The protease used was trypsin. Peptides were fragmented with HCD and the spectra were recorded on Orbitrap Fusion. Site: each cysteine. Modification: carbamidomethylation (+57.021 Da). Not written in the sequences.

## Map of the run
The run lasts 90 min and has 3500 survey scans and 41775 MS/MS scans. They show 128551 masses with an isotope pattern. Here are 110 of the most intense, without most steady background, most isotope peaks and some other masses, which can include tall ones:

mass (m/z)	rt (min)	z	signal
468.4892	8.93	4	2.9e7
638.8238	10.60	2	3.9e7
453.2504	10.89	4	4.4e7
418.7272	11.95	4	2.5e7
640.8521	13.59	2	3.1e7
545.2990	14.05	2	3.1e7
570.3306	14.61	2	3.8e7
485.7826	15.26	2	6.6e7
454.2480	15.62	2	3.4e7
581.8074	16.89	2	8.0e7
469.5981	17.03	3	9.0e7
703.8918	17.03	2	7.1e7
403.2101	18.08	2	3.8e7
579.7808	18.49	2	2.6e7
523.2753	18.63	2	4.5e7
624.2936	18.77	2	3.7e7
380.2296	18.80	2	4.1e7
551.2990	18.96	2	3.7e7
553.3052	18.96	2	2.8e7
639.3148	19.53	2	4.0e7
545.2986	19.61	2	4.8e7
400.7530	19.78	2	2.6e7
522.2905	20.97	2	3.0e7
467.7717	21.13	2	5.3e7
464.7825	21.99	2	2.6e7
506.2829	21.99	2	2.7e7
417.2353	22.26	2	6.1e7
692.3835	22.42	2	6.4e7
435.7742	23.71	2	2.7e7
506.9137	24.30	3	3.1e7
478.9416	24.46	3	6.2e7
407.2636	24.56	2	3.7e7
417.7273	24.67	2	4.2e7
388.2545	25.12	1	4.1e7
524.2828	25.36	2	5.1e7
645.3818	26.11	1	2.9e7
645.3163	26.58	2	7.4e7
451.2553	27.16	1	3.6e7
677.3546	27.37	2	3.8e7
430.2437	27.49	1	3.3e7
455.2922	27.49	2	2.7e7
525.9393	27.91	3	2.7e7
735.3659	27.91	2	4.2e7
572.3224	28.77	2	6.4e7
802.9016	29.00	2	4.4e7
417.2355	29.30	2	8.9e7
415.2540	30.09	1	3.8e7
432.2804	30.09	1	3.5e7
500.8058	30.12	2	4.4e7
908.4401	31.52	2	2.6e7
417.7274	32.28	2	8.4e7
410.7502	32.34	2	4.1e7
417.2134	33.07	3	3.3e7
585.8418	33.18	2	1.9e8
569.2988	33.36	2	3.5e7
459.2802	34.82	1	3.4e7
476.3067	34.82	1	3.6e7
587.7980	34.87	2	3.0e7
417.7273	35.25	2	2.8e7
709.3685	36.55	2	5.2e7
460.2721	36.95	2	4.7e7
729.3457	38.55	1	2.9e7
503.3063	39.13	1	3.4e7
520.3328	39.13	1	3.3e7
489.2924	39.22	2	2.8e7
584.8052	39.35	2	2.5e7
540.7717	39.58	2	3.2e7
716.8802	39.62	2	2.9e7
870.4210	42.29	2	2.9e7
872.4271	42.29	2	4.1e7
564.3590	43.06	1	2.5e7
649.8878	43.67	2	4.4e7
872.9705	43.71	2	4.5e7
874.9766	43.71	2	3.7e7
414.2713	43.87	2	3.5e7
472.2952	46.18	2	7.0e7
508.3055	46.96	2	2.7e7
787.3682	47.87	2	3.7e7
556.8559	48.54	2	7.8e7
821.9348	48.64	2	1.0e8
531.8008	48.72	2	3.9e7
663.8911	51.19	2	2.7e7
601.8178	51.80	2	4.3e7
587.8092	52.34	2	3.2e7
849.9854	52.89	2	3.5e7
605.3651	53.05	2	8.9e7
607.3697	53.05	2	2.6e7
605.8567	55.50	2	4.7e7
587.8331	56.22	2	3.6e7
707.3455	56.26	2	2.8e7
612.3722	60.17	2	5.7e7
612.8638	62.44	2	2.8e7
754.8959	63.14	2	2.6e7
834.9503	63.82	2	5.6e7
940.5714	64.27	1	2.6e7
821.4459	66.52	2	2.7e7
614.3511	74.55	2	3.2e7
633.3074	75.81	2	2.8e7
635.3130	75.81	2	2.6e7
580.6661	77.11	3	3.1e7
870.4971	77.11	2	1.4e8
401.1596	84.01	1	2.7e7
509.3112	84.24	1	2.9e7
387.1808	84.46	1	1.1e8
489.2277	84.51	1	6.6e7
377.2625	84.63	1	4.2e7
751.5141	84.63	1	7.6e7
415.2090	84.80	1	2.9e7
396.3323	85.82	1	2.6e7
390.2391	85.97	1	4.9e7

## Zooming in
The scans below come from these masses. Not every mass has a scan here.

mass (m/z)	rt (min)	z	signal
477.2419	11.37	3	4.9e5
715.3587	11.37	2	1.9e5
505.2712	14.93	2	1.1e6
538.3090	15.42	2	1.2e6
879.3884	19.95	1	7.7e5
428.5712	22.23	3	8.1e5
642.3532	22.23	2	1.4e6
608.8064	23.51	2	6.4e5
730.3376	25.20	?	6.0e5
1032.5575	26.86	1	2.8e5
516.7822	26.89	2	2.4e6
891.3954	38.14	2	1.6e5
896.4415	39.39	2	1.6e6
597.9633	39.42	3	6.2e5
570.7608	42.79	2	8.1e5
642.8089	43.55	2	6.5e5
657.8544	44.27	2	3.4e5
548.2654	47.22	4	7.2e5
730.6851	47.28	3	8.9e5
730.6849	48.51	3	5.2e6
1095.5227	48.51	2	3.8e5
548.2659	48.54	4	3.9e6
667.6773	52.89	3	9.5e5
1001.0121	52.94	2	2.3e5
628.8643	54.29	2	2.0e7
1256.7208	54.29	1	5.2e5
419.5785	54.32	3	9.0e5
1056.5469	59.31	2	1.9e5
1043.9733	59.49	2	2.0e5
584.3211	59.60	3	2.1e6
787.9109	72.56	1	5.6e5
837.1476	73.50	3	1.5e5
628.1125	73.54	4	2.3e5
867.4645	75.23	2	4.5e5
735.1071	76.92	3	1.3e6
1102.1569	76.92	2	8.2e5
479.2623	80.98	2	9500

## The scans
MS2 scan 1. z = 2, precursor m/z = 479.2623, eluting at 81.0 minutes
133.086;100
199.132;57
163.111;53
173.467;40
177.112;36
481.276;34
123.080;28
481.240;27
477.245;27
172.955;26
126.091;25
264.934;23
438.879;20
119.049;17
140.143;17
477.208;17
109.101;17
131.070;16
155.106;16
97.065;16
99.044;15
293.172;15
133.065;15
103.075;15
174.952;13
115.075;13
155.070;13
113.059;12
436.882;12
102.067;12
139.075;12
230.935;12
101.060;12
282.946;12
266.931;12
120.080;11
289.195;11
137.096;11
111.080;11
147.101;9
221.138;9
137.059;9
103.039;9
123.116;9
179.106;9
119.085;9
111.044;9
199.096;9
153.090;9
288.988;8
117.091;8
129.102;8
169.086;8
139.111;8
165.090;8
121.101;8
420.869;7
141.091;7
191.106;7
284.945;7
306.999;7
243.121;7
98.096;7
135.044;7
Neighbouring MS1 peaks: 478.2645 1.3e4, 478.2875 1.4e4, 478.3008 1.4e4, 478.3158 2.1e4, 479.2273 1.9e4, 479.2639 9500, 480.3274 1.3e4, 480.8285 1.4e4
Ions assigned: none
Proposed peptides: no reliable match

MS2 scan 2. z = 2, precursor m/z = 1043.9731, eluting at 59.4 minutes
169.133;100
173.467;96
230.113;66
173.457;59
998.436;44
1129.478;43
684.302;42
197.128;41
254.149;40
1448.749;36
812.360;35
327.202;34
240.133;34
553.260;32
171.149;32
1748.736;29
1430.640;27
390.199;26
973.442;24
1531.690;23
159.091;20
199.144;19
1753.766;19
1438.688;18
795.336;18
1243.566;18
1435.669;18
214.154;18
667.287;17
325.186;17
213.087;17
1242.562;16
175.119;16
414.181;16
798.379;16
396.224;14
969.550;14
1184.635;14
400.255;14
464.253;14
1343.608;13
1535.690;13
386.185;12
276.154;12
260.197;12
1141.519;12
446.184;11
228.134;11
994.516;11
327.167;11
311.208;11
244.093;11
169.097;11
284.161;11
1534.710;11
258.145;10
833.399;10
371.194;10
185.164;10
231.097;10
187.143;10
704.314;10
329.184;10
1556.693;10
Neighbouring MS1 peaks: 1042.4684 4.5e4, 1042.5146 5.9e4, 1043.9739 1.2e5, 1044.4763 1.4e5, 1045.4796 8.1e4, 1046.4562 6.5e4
Ions assigned: 276.154 = y2, 390.199 = y3, 553.260 = y4, 684.302 = y5, 812.360 = y6, 998.436 = y7, 1129.478 = y8, 1242.562 = y9, 1343.608 = y10, 1430.640 = y11, 1531.690 = y12, 1748.736 = y14, 240.133 = b3, 396.224 = b5, 258.145 = y2-18, 795.336 = y6-17, 254.149 = internal PVG, 325.186 = internal APVG, 414.181 = internal PVGC, 446.184 = internal MWQ, 159.091 = immonium W, 1243.566 = y9 13C
Proposed peptides: {"AAPVGCTSTIMWQMYNEK": "99%"}

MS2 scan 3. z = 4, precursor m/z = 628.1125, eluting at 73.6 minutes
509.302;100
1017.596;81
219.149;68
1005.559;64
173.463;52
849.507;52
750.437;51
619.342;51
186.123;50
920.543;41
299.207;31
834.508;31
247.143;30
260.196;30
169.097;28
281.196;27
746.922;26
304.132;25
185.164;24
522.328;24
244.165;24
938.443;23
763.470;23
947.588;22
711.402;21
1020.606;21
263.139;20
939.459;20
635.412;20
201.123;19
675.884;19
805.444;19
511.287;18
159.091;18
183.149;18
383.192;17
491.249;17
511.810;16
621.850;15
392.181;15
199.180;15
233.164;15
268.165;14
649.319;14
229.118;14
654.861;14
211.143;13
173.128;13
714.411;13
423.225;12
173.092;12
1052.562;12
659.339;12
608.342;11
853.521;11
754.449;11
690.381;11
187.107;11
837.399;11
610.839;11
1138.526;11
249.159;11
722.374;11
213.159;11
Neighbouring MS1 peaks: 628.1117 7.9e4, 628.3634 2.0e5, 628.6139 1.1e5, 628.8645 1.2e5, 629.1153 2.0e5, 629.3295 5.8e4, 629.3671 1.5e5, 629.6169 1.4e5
Ions assigned: 260.196 = y2, 522.328 = y4, 635.412 = y5, 750.437 = y6, 849.507 = y7, 920.543 = y8, 1017.596 = y9, 509.302 = y9^2+, 186.123 = b2, 299.207 = b3, 511.287 = b5, 608.342 = b6, 619.342 = b12^2+, 675.884 = b13^2+, 711.402 = b14^2+, 746.922 = b15^2+, 169.097 = b2-17, 281.196 = b3-18, 247.143 = b5-18^2+, 183.149 = internal LP-28, 185.164 = internal VI-28, 187.107 = internal SV, 201.123 = internal VE-28, 211.143 = internal LP, 213.159 = internal VI, 229.118 = internal VE, 263.139 = internal YV, 268.165 = internal PAV, 383.192 = internal PAVD, 392.181 = internal DLY, 423.225 = internal LPDP, 491.249 = internal VDLY, 659.339 = internal PAVDLY
Proposed peptides: {"GKLPDPSKVESVIAAPAVDLYVLK": "99%"}

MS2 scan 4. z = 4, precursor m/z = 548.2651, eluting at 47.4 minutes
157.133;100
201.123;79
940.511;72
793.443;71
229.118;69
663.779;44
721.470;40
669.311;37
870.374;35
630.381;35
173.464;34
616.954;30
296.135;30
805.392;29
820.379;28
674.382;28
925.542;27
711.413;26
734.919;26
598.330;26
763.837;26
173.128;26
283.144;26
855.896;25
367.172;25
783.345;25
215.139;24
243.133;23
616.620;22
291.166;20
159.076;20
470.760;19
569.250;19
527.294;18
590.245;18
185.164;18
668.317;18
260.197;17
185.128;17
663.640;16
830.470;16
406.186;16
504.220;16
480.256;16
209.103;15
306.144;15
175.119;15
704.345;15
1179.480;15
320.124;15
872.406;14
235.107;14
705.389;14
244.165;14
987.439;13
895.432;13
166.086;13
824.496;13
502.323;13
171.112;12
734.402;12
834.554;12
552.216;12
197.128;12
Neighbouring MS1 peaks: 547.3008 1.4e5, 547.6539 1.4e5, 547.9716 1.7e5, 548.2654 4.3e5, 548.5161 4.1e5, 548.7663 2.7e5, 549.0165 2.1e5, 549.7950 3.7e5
Ions assigned: 175.119 = y1, 406.186 = y3, 569.250 = y4, 668.317 = y5, 783.345 = y6, 870.374 = y7, 504.220 = y8^2+, 1179.480 = y10, 590.245 = y10^2+, 663.779 = y11^2+, 763.837 = y13^2+, 820.379 = y14^2+, 855.896 = y15^2+, 616.620 = y16^3+, 669.311 = y18^3+, 185.128 = b2, 480.256 = b5, 552.216 = y4-17, 157.133 = a2, 296.135 = internal ASH, 320.124 = internal FGD, 367.172 = internal ASHA, 616.954 = y16^3+ 13C
Proposed peptides: {"AIASHALSIFGDHSDVYACR": "99%"}

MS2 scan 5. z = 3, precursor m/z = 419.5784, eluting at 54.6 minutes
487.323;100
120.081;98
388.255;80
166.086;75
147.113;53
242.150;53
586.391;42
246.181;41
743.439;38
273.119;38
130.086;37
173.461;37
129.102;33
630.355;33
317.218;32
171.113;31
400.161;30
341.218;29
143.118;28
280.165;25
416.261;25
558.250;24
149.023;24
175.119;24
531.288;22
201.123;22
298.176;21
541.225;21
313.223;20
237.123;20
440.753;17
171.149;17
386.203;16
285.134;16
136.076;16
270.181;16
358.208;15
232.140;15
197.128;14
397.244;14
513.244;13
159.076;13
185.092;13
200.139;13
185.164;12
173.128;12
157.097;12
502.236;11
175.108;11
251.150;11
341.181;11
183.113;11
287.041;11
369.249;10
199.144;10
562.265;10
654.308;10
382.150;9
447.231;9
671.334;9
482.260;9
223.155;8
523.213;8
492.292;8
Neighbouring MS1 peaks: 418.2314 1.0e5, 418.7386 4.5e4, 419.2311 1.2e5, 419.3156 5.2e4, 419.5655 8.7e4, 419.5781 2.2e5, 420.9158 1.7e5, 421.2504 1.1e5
Ions assigned: 147.113 = y1, 246.181 = y2, 317.218 = y3, 388.255 = y4, 487.323 = y5, 586.391 = y6, 159.076 = b2, 273.119 = b3, 386.203 = b4, 558.250 = b6, 671.334 = b7, 129.102 = y1-18, 130.086 = y1-17, 541.225 = b6-17, 654.308 = b7-17, 358.208 = a4, 242.150 = internal VAA, 270.181 = internal VVA, 341.218 = internal VVAA
Proposed peptides: {"TGNIGDIVVAAVK": "99%"}

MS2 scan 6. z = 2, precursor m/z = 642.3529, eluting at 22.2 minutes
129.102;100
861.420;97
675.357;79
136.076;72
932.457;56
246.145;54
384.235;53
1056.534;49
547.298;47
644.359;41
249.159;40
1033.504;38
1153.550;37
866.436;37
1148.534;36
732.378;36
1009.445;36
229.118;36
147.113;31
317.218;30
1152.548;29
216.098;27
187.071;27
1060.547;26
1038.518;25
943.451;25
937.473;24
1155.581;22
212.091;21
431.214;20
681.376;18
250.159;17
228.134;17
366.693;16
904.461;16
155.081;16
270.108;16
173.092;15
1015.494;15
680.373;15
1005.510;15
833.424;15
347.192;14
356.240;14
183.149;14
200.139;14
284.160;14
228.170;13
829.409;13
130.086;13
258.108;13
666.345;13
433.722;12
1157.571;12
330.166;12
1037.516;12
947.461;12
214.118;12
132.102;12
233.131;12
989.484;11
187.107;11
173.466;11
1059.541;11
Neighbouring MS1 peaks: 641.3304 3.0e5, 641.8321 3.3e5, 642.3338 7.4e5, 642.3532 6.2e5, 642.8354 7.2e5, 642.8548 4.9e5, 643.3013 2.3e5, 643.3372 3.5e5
Ions assigned: 147.113 = y1, 317.218 = y3, 666.345 = y6, 829.409 = y7, 943.451 = y8, 1056.534 = y9, 228.170 = b2, 129.102 = y1-18, 130.086 = y1-17, 1038.518 = y9-18, 136.076 = immonium Y
Proposed peptides: {"KVINYYADGIK": "99%"}

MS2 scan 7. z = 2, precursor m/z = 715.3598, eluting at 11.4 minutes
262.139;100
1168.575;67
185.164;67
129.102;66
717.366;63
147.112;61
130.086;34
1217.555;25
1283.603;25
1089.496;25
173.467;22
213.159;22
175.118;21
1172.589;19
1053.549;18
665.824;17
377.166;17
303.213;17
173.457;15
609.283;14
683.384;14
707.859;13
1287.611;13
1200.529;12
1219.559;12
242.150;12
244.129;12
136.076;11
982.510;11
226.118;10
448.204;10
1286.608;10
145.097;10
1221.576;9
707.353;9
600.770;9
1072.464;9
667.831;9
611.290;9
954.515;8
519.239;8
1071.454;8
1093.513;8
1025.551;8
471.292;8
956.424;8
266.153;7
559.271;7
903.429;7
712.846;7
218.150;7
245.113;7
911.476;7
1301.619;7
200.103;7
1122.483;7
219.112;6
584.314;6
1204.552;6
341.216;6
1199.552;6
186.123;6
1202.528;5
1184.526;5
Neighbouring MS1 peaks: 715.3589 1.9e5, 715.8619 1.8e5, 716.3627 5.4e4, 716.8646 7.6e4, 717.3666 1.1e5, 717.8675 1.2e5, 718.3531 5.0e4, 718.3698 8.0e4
Ions assigned: 147.112 = y1, 262.139 = y2, 377.166 = y3, 448.204 = y4, 519.239 = y5, 903.429 = y8, 1089.496 = y10, 1217.555 = y11, 609.283 = y11^2+, 665.824 = y12^2+, 213.159 = b2, 341.216 = b3, 683.384 = b6, 911.476 = b8, 982.510 = b9, 1053.549 = b10, 1168.575 = b11, 1283.603 = b12, 129.102 = y1-18, 130.086 = y1-17, 244.129 = y2-18, 245.113 = y2-17, 1072.464 = y10-17, 1199.552 = y11-18, 1200.529 = y11-17, 600.770 = y11-17^2+, 185.164 = a2, 954.515 = a9, 1025.551 = a10, 242.150 = internal LQ
Proposed peptides: {"VLQGERPMAADDK": "99%"}

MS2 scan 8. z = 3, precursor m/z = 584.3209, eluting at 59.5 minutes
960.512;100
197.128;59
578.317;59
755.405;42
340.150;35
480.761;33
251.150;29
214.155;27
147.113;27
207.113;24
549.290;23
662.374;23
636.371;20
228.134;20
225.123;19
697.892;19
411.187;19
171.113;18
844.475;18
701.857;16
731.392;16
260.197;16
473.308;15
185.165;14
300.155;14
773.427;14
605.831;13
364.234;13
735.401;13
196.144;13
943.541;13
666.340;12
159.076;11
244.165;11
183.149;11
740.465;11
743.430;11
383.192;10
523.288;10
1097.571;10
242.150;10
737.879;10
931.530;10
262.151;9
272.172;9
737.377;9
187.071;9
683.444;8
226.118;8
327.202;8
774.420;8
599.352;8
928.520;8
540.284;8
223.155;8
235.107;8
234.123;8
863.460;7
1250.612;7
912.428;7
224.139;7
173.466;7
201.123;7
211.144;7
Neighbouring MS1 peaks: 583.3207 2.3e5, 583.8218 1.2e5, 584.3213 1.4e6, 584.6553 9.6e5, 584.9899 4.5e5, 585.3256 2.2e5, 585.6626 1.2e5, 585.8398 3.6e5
Ions assigned: 147.113 = y1, 260.197 = y2, 473.308 = y5, 735.401 = y7, 863.460 = y8, 960.512 = y9, 480.761 = y9^2+, 1097.571 = y10, 549.290 = y10^2+, 605.831 = y11^2+, 662.374 = y12^2+, 697.892 = y13^2+, 755.405 = y14^2+, 242.150 = b2, 540.284 = y10-18^2+, 224.139 = b2-18, 225.123 = b2-17, 340.150 = b3-17, 411.187 = b4-17, 523.288 = b5-18, 636.371 = b6-18, 773.427 = b7-18, 774.420 = b7-17, 666.340 = b12-18^2+, 701.857 = b13-18^2+, 737.377 = b14-18^2+, 214.155 = a2, 578.317 = precursor-18^3+, 159.076 = internal DA-28, 187.071 = internal DA, 223.155 = internal LH-28, 226.118 = internal PQ, 251.150 = internal LH, 300.155 = internal LDA, 327.202 = internal AAAL, 364.234 = internal LLH, 737.879 = b14-18^2+ 13C
Proposed peptides: {"QLDALLHPQFDAAALK": "99%"}

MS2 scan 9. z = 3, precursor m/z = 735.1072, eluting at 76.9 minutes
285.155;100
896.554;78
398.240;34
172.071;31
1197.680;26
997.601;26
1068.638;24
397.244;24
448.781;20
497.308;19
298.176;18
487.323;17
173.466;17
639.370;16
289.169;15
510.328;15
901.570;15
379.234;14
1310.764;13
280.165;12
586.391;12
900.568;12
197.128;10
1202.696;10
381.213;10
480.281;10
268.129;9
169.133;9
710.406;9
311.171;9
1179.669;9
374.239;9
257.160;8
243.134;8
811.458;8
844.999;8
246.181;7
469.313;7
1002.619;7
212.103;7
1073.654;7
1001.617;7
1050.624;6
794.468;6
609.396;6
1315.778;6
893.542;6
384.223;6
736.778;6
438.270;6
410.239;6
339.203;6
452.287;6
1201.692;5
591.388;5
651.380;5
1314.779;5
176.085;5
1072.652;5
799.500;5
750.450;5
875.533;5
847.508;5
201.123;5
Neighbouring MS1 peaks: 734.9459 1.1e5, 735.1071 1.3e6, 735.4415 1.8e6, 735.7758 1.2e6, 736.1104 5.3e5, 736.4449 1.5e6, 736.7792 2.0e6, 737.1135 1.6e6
Ions assigned: 246.181 = y2, 374.239 = y3, 487.323 = y4, 586.391 = y5, 799.500 = y7, 896.554 = y8, 448.781 = y8^2+, 997.601 = y9, 1068.638 = y10, 1197.680 = y11, 1310.764 = y12, 172.071 = b2, 285.155 = b3, 398.240 = b4, 497.308 = b5, 794.468 = b8, 893.542 = b9, 469.313 = y4-18, 1050.624 = y10-18, 1179.669 = y11-18, 844.999 = y16-18^2+, 268.129 = b3-17, 381.213 = b4-17, 480.281 = b5-17, 875.533 = b9-18, 257.160 = a3, 169.133 = internal VP-28, 197.128 = internal VP, 201.123 = internal VT, 212.103 = internal PN, 243.134 = internal IE, 280.165 = internal PVT-18, 298.176 = internal PVT, 311.171 = internal PNV, 397.244 = internal VPVT, 410.239 = internal PNVV, 510.328 = internal PVTVI, 639.370 = internal PVTVIE, 651.380 = internal PNVVLQ
Proposed peptides: {"NGILVPVTVIEATPNVVLQVK": "99%"}

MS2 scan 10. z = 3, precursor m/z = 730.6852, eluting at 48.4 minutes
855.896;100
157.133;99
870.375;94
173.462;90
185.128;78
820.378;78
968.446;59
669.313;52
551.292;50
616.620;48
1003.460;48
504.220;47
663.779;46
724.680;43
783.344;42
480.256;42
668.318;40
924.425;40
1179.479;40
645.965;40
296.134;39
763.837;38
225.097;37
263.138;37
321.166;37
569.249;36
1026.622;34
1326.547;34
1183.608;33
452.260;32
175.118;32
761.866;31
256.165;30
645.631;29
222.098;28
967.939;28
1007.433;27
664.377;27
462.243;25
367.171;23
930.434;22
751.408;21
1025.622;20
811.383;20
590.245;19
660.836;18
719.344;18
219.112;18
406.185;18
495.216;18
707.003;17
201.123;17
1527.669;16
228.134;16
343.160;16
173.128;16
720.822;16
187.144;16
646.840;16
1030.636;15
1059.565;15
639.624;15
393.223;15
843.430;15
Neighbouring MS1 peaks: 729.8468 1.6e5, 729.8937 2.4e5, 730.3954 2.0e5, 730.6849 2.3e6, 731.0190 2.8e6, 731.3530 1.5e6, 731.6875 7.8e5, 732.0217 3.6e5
The same neutral mass as scan 4, at another charge. Shared peaks include that scan's y8^2+, y10, y10^2+, y11^2+, y13^2+, y14^2+, y15^2+ and y18^3+.
Ions assigned: 175.118 = y1, 406.185 = y3, 569.249 = y4, 668.318 = y5, 783.344 = y6, 870.375 = y7, 1007.433 = y8, 504.220 = y8^2+, 1179.479 = y10, 590.245 = y10^2+, 1326.547 = y11, 663.779 = y11^2+, 763.837 = y13^2+, 820.378 = y14^2+, 855.896 = y15^2+, 924.425 = y16^2+, 967.939 = y17^2+, 645.631 = y17^3+, 1003.460 = y18^2+, 669.313 = y18^3+, 707.003 = y19^3+, 185.128 = b2, 256.165 = b3, 480.256 = b5, 551.292 = b6, 664.377 = b7, 751.408 = b8, 1183.608 = b12, 660.836 = b13^2+, 761.866 = b15^2+, 495.216 = y8-18^2+, 462.243 = b5-18, 157.133 = a2, 452.260 = a5, 724.680 = precursor-18^3+, 173.128 = internal LS-28, 201.123 = internal LS, 225.097 = internal SH, 263.138 = internal VY, 296.134 = internal ASH, 367.171 = internal ASHA, 645.965 = y17^3+ 13C, 968.446 = y17^2+ 13C
Proposed peptides: {"AIASHALSIFGDHSDVYACR": "99%"}

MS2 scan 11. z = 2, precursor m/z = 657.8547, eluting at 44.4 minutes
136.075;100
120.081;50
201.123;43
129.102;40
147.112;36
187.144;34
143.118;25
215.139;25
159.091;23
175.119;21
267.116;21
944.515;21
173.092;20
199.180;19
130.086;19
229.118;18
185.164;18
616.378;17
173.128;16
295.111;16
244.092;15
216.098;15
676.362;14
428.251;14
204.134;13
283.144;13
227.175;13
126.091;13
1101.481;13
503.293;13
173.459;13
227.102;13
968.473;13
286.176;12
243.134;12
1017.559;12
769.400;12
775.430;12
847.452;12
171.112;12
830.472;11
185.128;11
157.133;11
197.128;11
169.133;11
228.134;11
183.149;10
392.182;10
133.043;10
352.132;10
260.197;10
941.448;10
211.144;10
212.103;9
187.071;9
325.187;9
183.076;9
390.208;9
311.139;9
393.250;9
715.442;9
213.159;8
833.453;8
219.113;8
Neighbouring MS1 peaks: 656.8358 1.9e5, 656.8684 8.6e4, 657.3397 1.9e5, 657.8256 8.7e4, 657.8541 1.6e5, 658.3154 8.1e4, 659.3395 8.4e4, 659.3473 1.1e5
Ions assigned: 175.119 = y1, 715.442 = y7, 830.472 = y8, 944.515 = y9, 183.076 = b2-18, 173.092 = a2
Proposed peptides: {"EAGLNDITLVGGR": "70%", "other": "30%"}

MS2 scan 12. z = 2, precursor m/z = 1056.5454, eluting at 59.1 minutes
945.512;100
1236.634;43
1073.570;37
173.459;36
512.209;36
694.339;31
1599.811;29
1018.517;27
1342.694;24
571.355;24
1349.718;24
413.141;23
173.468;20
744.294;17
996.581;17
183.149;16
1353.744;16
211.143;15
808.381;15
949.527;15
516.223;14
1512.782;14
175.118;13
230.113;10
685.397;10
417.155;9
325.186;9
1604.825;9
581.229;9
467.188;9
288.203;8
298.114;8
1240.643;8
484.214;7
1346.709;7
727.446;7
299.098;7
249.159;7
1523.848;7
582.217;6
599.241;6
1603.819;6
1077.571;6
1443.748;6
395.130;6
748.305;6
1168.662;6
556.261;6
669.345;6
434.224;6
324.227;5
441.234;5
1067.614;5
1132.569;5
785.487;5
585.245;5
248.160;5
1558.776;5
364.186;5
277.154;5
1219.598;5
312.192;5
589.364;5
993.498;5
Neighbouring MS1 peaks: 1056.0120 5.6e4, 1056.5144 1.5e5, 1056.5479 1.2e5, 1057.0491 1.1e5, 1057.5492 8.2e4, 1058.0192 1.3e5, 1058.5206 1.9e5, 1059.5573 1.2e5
Ions assigned: 248.160 = y2, 434.224 = y4, 694.339 = y6, 808.381 = y7, 1018.517 = y9, 1132.569 = y10, 1342.694 = y12, 1443.748 = y13, 1558.776 = y14, 211.143 = b2, 324.227 = b3, 669.345 = b6, 183.149 = a2
Proposed peptides: {"LPITEDTPLNPINPYGETK": "99%"}

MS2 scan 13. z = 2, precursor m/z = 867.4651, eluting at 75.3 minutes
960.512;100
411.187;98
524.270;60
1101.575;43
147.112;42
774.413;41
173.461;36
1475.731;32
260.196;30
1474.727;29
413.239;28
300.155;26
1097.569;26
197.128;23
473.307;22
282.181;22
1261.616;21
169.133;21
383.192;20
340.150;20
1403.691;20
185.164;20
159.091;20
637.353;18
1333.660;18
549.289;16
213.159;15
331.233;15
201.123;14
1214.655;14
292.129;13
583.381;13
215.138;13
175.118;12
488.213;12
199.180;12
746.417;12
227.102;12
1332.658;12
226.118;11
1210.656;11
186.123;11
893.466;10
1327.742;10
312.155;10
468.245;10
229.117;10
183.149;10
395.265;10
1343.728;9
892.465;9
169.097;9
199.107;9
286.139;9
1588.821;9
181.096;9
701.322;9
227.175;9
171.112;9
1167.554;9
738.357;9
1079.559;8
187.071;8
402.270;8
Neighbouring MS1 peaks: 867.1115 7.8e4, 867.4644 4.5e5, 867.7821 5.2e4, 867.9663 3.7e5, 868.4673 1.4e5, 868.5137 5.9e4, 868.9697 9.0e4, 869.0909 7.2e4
Relative to scan 8, the neutral mass is about 17.03 Da lighter. Recurring here: that scan's y1, y2, y5, y9, y10 and y10^2+.
Ions assigned: 147.112 = y1, 260.196 = y2, 331.233 = y3, 402.270 = y4, 473.307 = y5, 960.512 = y9, 1097.569 = y10, 549.289 = y10^2+, 1210.656 = y11, 340.150 = b3, 411.187 = b4, 524.270 = b5, 637.353 = b6, 774.413 = b7, 1261.616 = b11, 1332.658 = b12, 1403.691 = b13, 1474.727 = b14, 1079.559 = y10-18, 197.128 = a2, 312.155 = a3, 383.192 = a4, 746.417 = a7, 187.071 = internal DA, 199.180 = internal LL-28, 201.123 = internal LD-28, 226.118 = internal PQ, 227.175 = internal LL, 229.117 = internal LD, 300.155 = internal LDA, 413.239 = internal LDAL, 488.213 = internal PQFD, 1333.660 = b12 13C, 1475.731 = b14 13C
Proposed peptides: {"[Gln->pyro-Glu]-QLDALLHPQFDAAALK": "99%"}

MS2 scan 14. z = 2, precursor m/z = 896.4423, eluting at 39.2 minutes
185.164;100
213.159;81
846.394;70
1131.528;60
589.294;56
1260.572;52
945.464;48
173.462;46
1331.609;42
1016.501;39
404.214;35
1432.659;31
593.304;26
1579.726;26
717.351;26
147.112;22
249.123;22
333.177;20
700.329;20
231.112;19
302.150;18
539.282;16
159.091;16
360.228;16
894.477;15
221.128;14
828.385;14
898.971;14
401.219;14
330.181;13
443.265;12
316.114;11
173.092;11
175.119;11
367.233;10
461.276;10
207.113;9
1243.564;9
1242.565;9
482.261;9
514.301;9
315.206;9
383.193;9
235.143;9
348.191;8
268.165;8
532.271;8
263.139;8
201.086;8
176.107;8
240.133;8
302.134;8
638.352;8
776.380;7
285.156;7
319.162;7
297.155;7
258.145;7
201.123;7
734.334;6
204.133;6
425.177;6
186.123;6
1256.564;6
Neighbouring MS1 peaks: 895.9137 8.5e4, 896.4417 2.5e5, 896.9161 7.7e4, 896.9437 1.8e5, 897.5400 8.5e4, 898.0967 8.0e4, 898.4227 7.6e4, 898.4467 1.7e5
Ions assigned: 147.112 = y1, 333.177 = y3, 404.214 = y4, 532.271 = y5, 589.294 = y6, 717.351 = y7, 846.394 = y8, 945.464 = y9, 1016.501 = y10, 1131.528 = y11, 1260.572 = y12, 1331.609 = y13, 1432.659 = y14, 1579.726 = y15, 213.159 = b2, 360.228 = b3, 461.276 = b4, 776.380 = b7, 258.145 = y2-18, 700.329 = y7-17, 828.385 = y8-18, 1242.565 = y12-18, 443.265 = b4-18, 514.301 = b5-18, 185.164 = a2, 173.092 = internal TA, 201.086 = internal AE, 221.128 = internal FT-28, 231.112 = internal FT-18, 249.123 = internal FT, 302.134 = internal TAE, 316.114 = internal AED, 330.181 = internal VFT-18, 348.191 = internal VFT, 1243.564 = y12-18 13C
Proposed peptides: {"IVFTAEDAVEQGQAGEK": "99%"}

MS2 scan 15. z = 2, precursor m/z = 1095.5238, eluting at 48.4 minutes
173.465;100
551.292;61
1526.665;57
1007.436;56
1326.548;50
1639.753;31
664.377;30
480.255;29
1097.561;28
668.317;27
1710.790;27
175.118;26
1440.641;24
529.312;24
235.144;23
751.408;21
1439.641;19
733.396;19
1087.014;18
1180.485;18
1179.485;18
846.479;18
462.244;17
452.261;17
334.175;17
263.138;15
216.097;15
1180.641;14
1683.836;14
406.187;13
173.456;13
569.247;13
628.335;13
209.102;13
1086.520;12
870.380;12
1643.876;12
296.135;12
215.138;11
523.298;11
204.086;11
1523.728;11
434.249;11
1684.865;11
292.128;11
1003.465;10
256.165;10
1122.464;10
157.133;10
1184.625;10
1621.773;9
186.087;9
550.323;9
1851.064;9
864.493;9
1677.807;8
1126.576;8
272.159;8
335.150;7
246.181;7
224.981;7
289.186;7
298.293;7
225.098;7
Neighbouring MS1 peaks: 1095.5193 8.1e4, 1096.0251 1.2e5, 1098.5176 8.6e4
Same neutral mass as scan 10, in a different charge state and at about the same time. Recurring here: that scan's y3, y4, y5, y7, y8, y10, y11 and y18^2+.
Ions assigned: 175.118 = y1, 335.150 = y2, 406.187 = y3, 569.247 = y4, 668.317 = y5, 870.380 = y7, 1007.436 = y8, 1122.464 = y9, 1179.485 = y10, 1326.548 = y11, 1439.641 = y12, 1526.665 = y13, 1639.753 = y14, 1710.790 = y15, 1003.465 = y18^2+, 256.165 = b3, 480.255 = b5, 551.292 = b6, 664.377 = b7, 751.408 = b8, 864.493 = b9, 462.244 = b5-18, 733.396 = b8-18, 846.479 = b9-18, 157.133 = a2, 452.261 = a5, 523.298 = a6, 1086.520 = precursor-18^2+, 1087.014 = precursor-17^2+, 209.102 = internal HA, 225.098 = internal SH, 235.144 = internal VY-28, 263.138 = internal VY, 272.159 = internal IAS, 296.135 = internal ASH, 334.175 = internal VYA, 1180.485 = y10 13C, 1440.641 = y12 13C
Proposed peptides: {"AIASHALSIFGDHSDVYACR": "99%"}

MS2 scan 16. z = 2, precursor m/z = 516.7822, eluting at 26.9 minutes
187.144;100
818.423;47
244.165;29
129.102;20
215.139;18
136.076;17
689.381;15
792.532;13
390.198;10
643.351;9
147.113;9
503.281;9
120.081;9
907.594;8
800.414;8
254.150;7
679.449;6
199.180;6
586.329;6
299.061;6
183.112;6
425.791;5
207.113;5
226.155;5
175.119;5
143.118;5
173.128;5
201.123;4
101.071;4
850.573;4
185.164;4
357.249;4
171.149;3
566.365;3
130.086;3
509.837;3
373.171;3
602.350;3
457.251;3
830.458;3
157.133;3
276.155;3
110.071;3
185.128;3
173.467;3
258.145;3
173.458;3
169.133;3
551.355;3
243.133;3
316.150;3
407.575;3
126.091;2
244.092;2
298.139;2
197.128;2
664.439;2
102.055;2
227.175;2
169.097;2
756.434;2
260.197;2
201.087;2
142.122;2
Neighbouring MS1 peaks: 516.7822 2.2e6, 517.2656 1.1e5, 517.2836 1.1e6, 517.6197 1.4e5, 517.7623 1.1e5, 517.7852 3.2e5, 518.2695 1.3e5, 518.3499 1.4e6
Ions assigned: 147.113 = y1, 276.155 = y2, 390.198 = y3, 503.281 = y4, 602.350 = y5, 689.381 = y6, 818.423 = y7, 215.139 = b2, 129.102 = y1-18, 130.086 = y1-17, 258.145 = y2-18, 373.171 = y3-17, 800.414 = y7-18, 457.251 = y8-18^2+, 197.128 = b2-18, 187.144 = a2, 243.133 = internal IE, 244.092 = internal NE, 298.139 = internal ESV-18, 316.150 = internal ESV, 102.055 = immonium E
Proposed peptides: {"TIESVLNEK": "99%"}

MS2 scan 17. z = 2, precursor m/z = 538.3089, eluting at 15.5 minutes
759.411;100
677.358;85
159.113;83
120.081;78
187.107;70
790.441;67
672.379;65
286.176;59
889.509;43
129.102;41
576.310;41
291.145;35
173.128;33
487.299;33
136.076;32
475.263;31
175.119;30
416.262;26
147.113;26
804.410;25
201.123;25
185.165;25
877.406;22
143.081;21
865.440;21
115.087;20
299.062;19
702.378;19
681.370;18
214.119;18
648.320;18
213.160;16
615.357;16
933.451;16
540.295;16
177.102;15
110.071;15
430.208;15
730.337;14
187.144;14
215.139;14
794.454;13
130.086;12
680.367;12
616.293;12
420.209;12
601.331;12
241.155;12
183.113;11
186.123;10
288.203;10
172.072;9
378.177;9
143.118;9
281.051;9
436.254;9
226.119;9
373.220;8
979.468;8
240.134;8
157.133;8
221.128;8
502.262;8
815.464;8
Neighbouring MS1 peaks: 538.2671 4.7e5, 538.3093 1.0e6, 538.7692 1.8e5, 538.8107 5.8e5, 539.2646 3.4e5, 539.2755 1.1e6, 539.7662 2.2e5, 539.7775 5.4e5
Ions assigned: 175.119 = y1, 475.263 = y5, 576.310 = y6, 677.358 = y7, 790.441 = y8, 889.509 = y9, 187.107 = b2, 286.176 = b3, 436.254 = y9-18^2+, 159.113 = a2
Proposed peptides: {"SVVLTTGTAAR": "99%"}

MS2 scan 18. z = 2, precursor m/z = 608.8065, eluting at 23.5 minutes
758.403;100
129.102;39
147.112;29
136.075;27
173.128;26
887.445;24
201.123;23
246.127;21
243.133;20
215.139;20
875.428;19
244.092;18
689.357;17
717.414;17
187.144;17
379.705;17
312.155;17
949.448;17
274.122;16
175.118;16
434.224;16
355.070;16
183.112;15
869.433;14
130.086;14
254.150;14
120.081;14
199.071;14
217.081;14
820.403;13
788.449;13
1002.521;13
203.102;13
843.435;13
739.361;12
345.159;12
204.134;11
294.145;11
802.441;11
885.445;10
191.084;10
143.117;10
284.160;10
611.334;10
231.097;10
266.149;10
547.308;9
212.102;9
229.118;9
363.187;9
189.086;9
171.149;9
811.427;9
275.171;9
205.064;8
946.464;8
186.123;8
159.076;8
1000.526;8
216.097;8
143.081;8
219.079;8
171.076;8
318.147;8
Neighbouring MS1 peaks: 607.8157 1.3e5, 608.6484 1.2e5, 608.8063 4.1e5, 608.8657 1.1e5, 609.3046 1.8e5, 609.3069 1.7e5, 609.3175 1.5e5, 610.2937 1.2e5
Ions assigned: 147.112 = y1, 204.134 = y2, 434.224 = y4, 547.308 = y5, 758.403 = y7, 379.705 = y7^2+, 887.445 = y8, 1000.526 = y9, 217.081 = b2, 129.102 = y1-18, 130.086 = y1-17, 186.123 = y2-18, 869.433 = y8-18, 199.071 = b2-18, 312.155 = b3-18, 189.086 = a2
Proposed peptides: {"ESIEPNLTEGK": "99%"}

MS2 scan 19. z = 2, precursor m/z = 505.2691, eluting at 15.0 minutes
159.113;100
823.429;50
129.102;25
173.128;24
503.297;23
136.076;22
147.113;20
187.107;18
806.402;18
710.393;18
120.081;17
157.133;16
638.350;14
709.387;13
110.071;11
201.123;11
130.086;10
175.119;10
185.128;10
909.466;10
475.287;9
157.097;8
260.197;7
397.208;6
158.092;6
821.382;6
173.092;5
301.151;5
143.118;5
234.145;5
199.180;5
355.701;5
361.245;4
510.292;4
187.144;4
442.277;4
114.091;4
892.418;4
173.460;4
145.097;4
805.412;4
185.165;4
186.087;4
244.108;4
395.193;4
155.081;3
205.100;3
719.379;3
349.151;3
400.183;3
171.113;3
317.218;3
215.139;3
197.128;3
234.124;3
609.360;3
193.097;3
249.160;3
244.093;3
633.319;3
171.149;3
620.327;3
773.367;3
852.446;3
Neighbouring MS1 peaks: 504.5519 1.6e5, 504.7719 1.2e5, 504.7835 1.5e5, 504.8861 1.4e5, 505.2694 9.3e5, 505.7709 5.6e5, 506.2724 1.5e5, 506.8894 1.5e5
Ions assigned: 147.113 = y1, 260.197 = y2, 361.245 = y3, 475.287 = y4, 638.350 = y5, 709.387 = y6, 823.429 = y7, 187.107 = b2, 301.151 = b3, 129.102 = y1-18, 130.086 = y1-17, 805.412 = y7-18, 806.402 = y7-17, 159.113 = a2, 158.092 = internal NA-28, 186.087 = internal NA, 187.144 = internal TL-28, 197.128 = internal TL-18, 215.139 = internal TL, 349.151 = internal NAY, 136.076 = immonium Y
Proposed peptides: {"SVNAYNTLK": "99%"}

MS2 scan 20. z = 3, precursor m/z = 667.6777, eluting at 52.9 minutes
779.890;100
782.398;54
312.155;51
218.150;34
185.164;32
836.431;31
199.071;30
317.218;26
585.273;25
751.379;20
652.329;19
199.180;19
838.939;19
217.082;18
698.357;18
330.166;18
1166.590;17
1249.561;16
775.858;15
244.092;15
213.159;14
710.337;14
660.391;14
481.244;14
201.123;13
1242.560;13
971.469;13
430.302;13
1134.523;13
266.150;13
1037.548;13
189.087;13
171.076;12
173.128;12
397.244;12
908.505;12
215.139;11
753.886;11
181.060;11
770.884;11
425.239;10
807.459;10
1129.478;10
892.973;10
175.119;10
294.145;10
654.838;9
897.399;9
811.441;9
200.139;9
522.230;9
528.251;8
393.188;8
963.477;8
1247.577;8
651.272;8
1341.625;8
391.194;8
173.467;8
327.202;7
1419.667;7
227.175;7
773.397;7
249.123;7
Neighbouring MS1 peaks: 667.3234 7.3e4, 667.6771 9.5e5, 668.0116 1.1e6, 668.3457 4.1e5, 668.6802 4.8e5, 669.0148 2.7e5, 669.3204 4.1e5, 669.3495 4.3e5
Ions assigned: 218.150 = y2, 317.218 = y3, 430.302 = y4, 660.391 = y6, 807.459 = y7, 908.505 = y8, 1037.548 = y9, 1166.590 = y10, 652.329 = y11^2+, 751.379 = y13^2+, 779.890 = y14^2+, 836.431 = y15^2+, 892.973 = y16^2+, 217.082 = b2, 330.166 = b3, 1341.625 = b12, 200.139 = y2-18, 201.123 = y2-17, 770.884 = y14-18^2+, 199.071 = b2-18, 312.155 = b3-18, 425.239 = b4-18, 189.087 = a2, 185.164 = internal IV-28, 199.180 = internal LL-28, 213.159 = internal IV, 227.175 = internal LL, 249.123 = internal TF, 393.188 = internal GPTH
Proposed peptides: {"ESLLGPTHEETFTEIVAK": "99%"}

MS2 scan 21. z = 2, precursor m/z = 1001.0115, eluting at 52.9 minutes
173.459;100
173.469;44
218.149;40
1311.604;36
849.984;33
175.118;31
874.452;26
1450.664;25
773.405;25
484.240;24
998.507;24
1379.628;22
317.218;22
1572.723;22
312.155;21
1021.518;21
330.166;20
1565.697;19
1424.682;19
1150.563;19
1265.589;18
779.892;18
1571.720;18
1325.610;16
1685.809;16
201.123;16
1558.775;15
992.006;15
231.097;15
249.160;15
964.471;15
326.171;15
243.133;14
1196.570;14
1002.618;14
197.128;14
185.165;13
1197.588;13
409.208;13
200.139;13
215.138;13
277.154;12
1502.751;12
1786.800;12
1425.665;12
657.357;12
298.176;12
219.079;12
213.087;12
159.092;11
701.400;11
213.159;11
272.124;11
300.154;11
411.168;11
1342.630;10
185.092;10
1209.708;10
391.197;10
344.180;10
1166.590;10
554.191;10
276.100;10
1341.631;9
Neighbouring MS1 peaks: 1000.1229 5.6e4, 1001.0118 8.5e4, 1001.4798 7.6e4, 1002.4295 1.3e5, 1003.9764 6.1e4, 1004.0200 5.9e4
Same neutral mass as scan 20, in a different charge state and at about the same time. Shared peaks include scan 20's b3, b12, y2, y3, y10 and y14^2+.
Ions assigned: 218.149 = y2, 317.218 = y3, 1166.590 = y10, 1558.775 = y14, 779.892 = y14^2+, 330.166 = b3, 964.471 = b9, 1341.631 = b12, 1571.720 = b14, 200.139 = y2-18, 201.123 = y2-17, 312.155 = b3-18, 992.006 = precursor-18^2+, 326.171 = internal TEI-18, 344.180 = internal TEI, 1342.630 = b12 13C, 1572.723 = b14 13C
Proposed peptides: {"ESLLGPTHEETFTEIVAK": "90%"}

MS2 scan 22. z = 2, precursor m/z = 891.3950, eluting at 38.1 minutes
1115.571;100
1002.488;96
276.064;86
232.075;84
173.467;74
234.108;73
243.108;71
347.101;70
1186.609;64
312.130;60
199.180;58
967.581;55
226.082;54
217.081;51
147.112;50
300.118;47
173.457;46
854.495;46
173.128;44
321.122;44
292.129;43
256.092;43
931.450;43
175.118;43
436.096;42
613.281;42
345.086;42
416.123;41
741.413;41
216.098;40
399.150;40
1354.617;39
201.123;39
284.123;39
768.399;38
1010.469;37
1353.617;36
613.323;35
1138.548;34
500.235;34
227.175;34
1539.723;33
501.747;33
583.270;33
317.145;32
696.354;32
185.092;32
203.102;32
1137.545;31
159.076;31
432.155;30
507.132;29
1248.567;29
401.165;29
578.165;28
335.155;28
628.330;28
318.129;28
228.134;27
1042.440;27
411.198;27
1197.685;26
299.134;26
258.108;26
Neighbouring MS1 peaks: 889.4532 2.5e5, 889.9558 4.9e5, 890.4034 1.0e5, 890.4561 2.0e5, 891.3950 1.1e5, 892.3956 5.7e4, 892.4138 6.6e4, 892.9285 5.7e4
Ions assigned: 321.122 = y3, 292.129 = b3, 931.450 = b9, 1002.488 = b10, 501.747 = b10^2+, 1115.571 = b11, 1186.609 = b12, 578.165 = y5-18
Proposed peptides: {"AGYKPGEDIAIACDCAA": "85%", "other": "15%"}

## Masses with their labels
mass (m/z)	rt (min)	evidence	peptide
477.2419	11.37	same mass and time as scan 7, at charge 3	VLQGERPMAADDK
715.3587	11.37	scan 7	VLQGERPMAADDK
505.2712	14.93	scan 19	SVNAYNTLK
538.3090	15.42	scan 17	SVVLTTGTAAR
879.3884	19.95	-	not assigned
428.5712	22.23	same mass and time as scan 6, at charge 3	KVINYYADGIK
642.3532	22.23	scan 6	KVINYYADGIK
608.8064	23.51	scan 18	ESIEPNLTEGK
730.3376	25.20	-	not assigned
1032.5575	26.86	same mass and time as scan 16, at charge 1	TIESVLNEK
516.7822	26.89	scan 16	TIESVLNEK
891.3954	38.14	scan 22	AGYKPGEDIAIACDCAA
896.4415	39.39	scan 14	IVFTAEDAVEQGQAGEK
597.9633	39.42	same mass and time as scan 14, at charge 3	IVFTAEDAVEQGQAGEK
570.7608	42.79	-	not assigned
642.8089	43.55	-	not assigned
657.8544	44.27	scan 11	EAGLNDITLVGGR (uncertain)
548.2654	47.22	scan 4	AIASHALSIFGDHSDVYACR
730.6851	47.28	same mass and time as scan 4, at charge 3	AIASHALSIFGDHSDVYACR
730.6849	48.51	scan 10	AIASHALSIFGDHSDVYACR
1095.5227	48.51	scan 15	AIASHALSIFGDHSDVYACR
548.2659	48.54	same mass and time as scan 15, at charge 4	AIASHALSIFGDHSDVYACR
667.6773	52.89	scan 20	ESLLGPTHEETFTEIVAK
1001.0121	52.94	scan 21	ESLLGPTHEETFTEIVAK
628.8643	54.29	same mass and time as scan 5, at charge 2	TGNIGDIVVAAVK
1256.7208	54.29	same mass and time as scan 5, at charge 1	TGNIGDIVVAAVK
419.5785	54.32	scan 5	TGNIGDIVVAAVK
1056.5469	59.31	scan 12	LPITEDTPLNPINPYGETK
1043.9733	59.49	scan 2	AAPVGCTSTIMWQMYNEK
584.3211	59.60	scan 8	QLDALLHPQFDAAALK
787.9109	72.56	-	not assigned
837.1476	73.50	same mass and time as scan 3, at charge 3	GKLPDPSKVESVIAAPAVDLYVLK
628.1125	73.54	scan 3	GKLPDPSKVESVIAAPAVDLYVLK
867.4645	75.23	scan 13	[Gln->pyro-Glu]-QLDALLHPQFDAAALK
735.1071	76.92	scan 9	NGILVPVTVIEATPNVVLQVK
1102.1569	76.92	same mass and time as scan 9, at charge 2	NGILVPVTVIEATPNVVLQVK
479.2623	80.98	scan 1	not assigned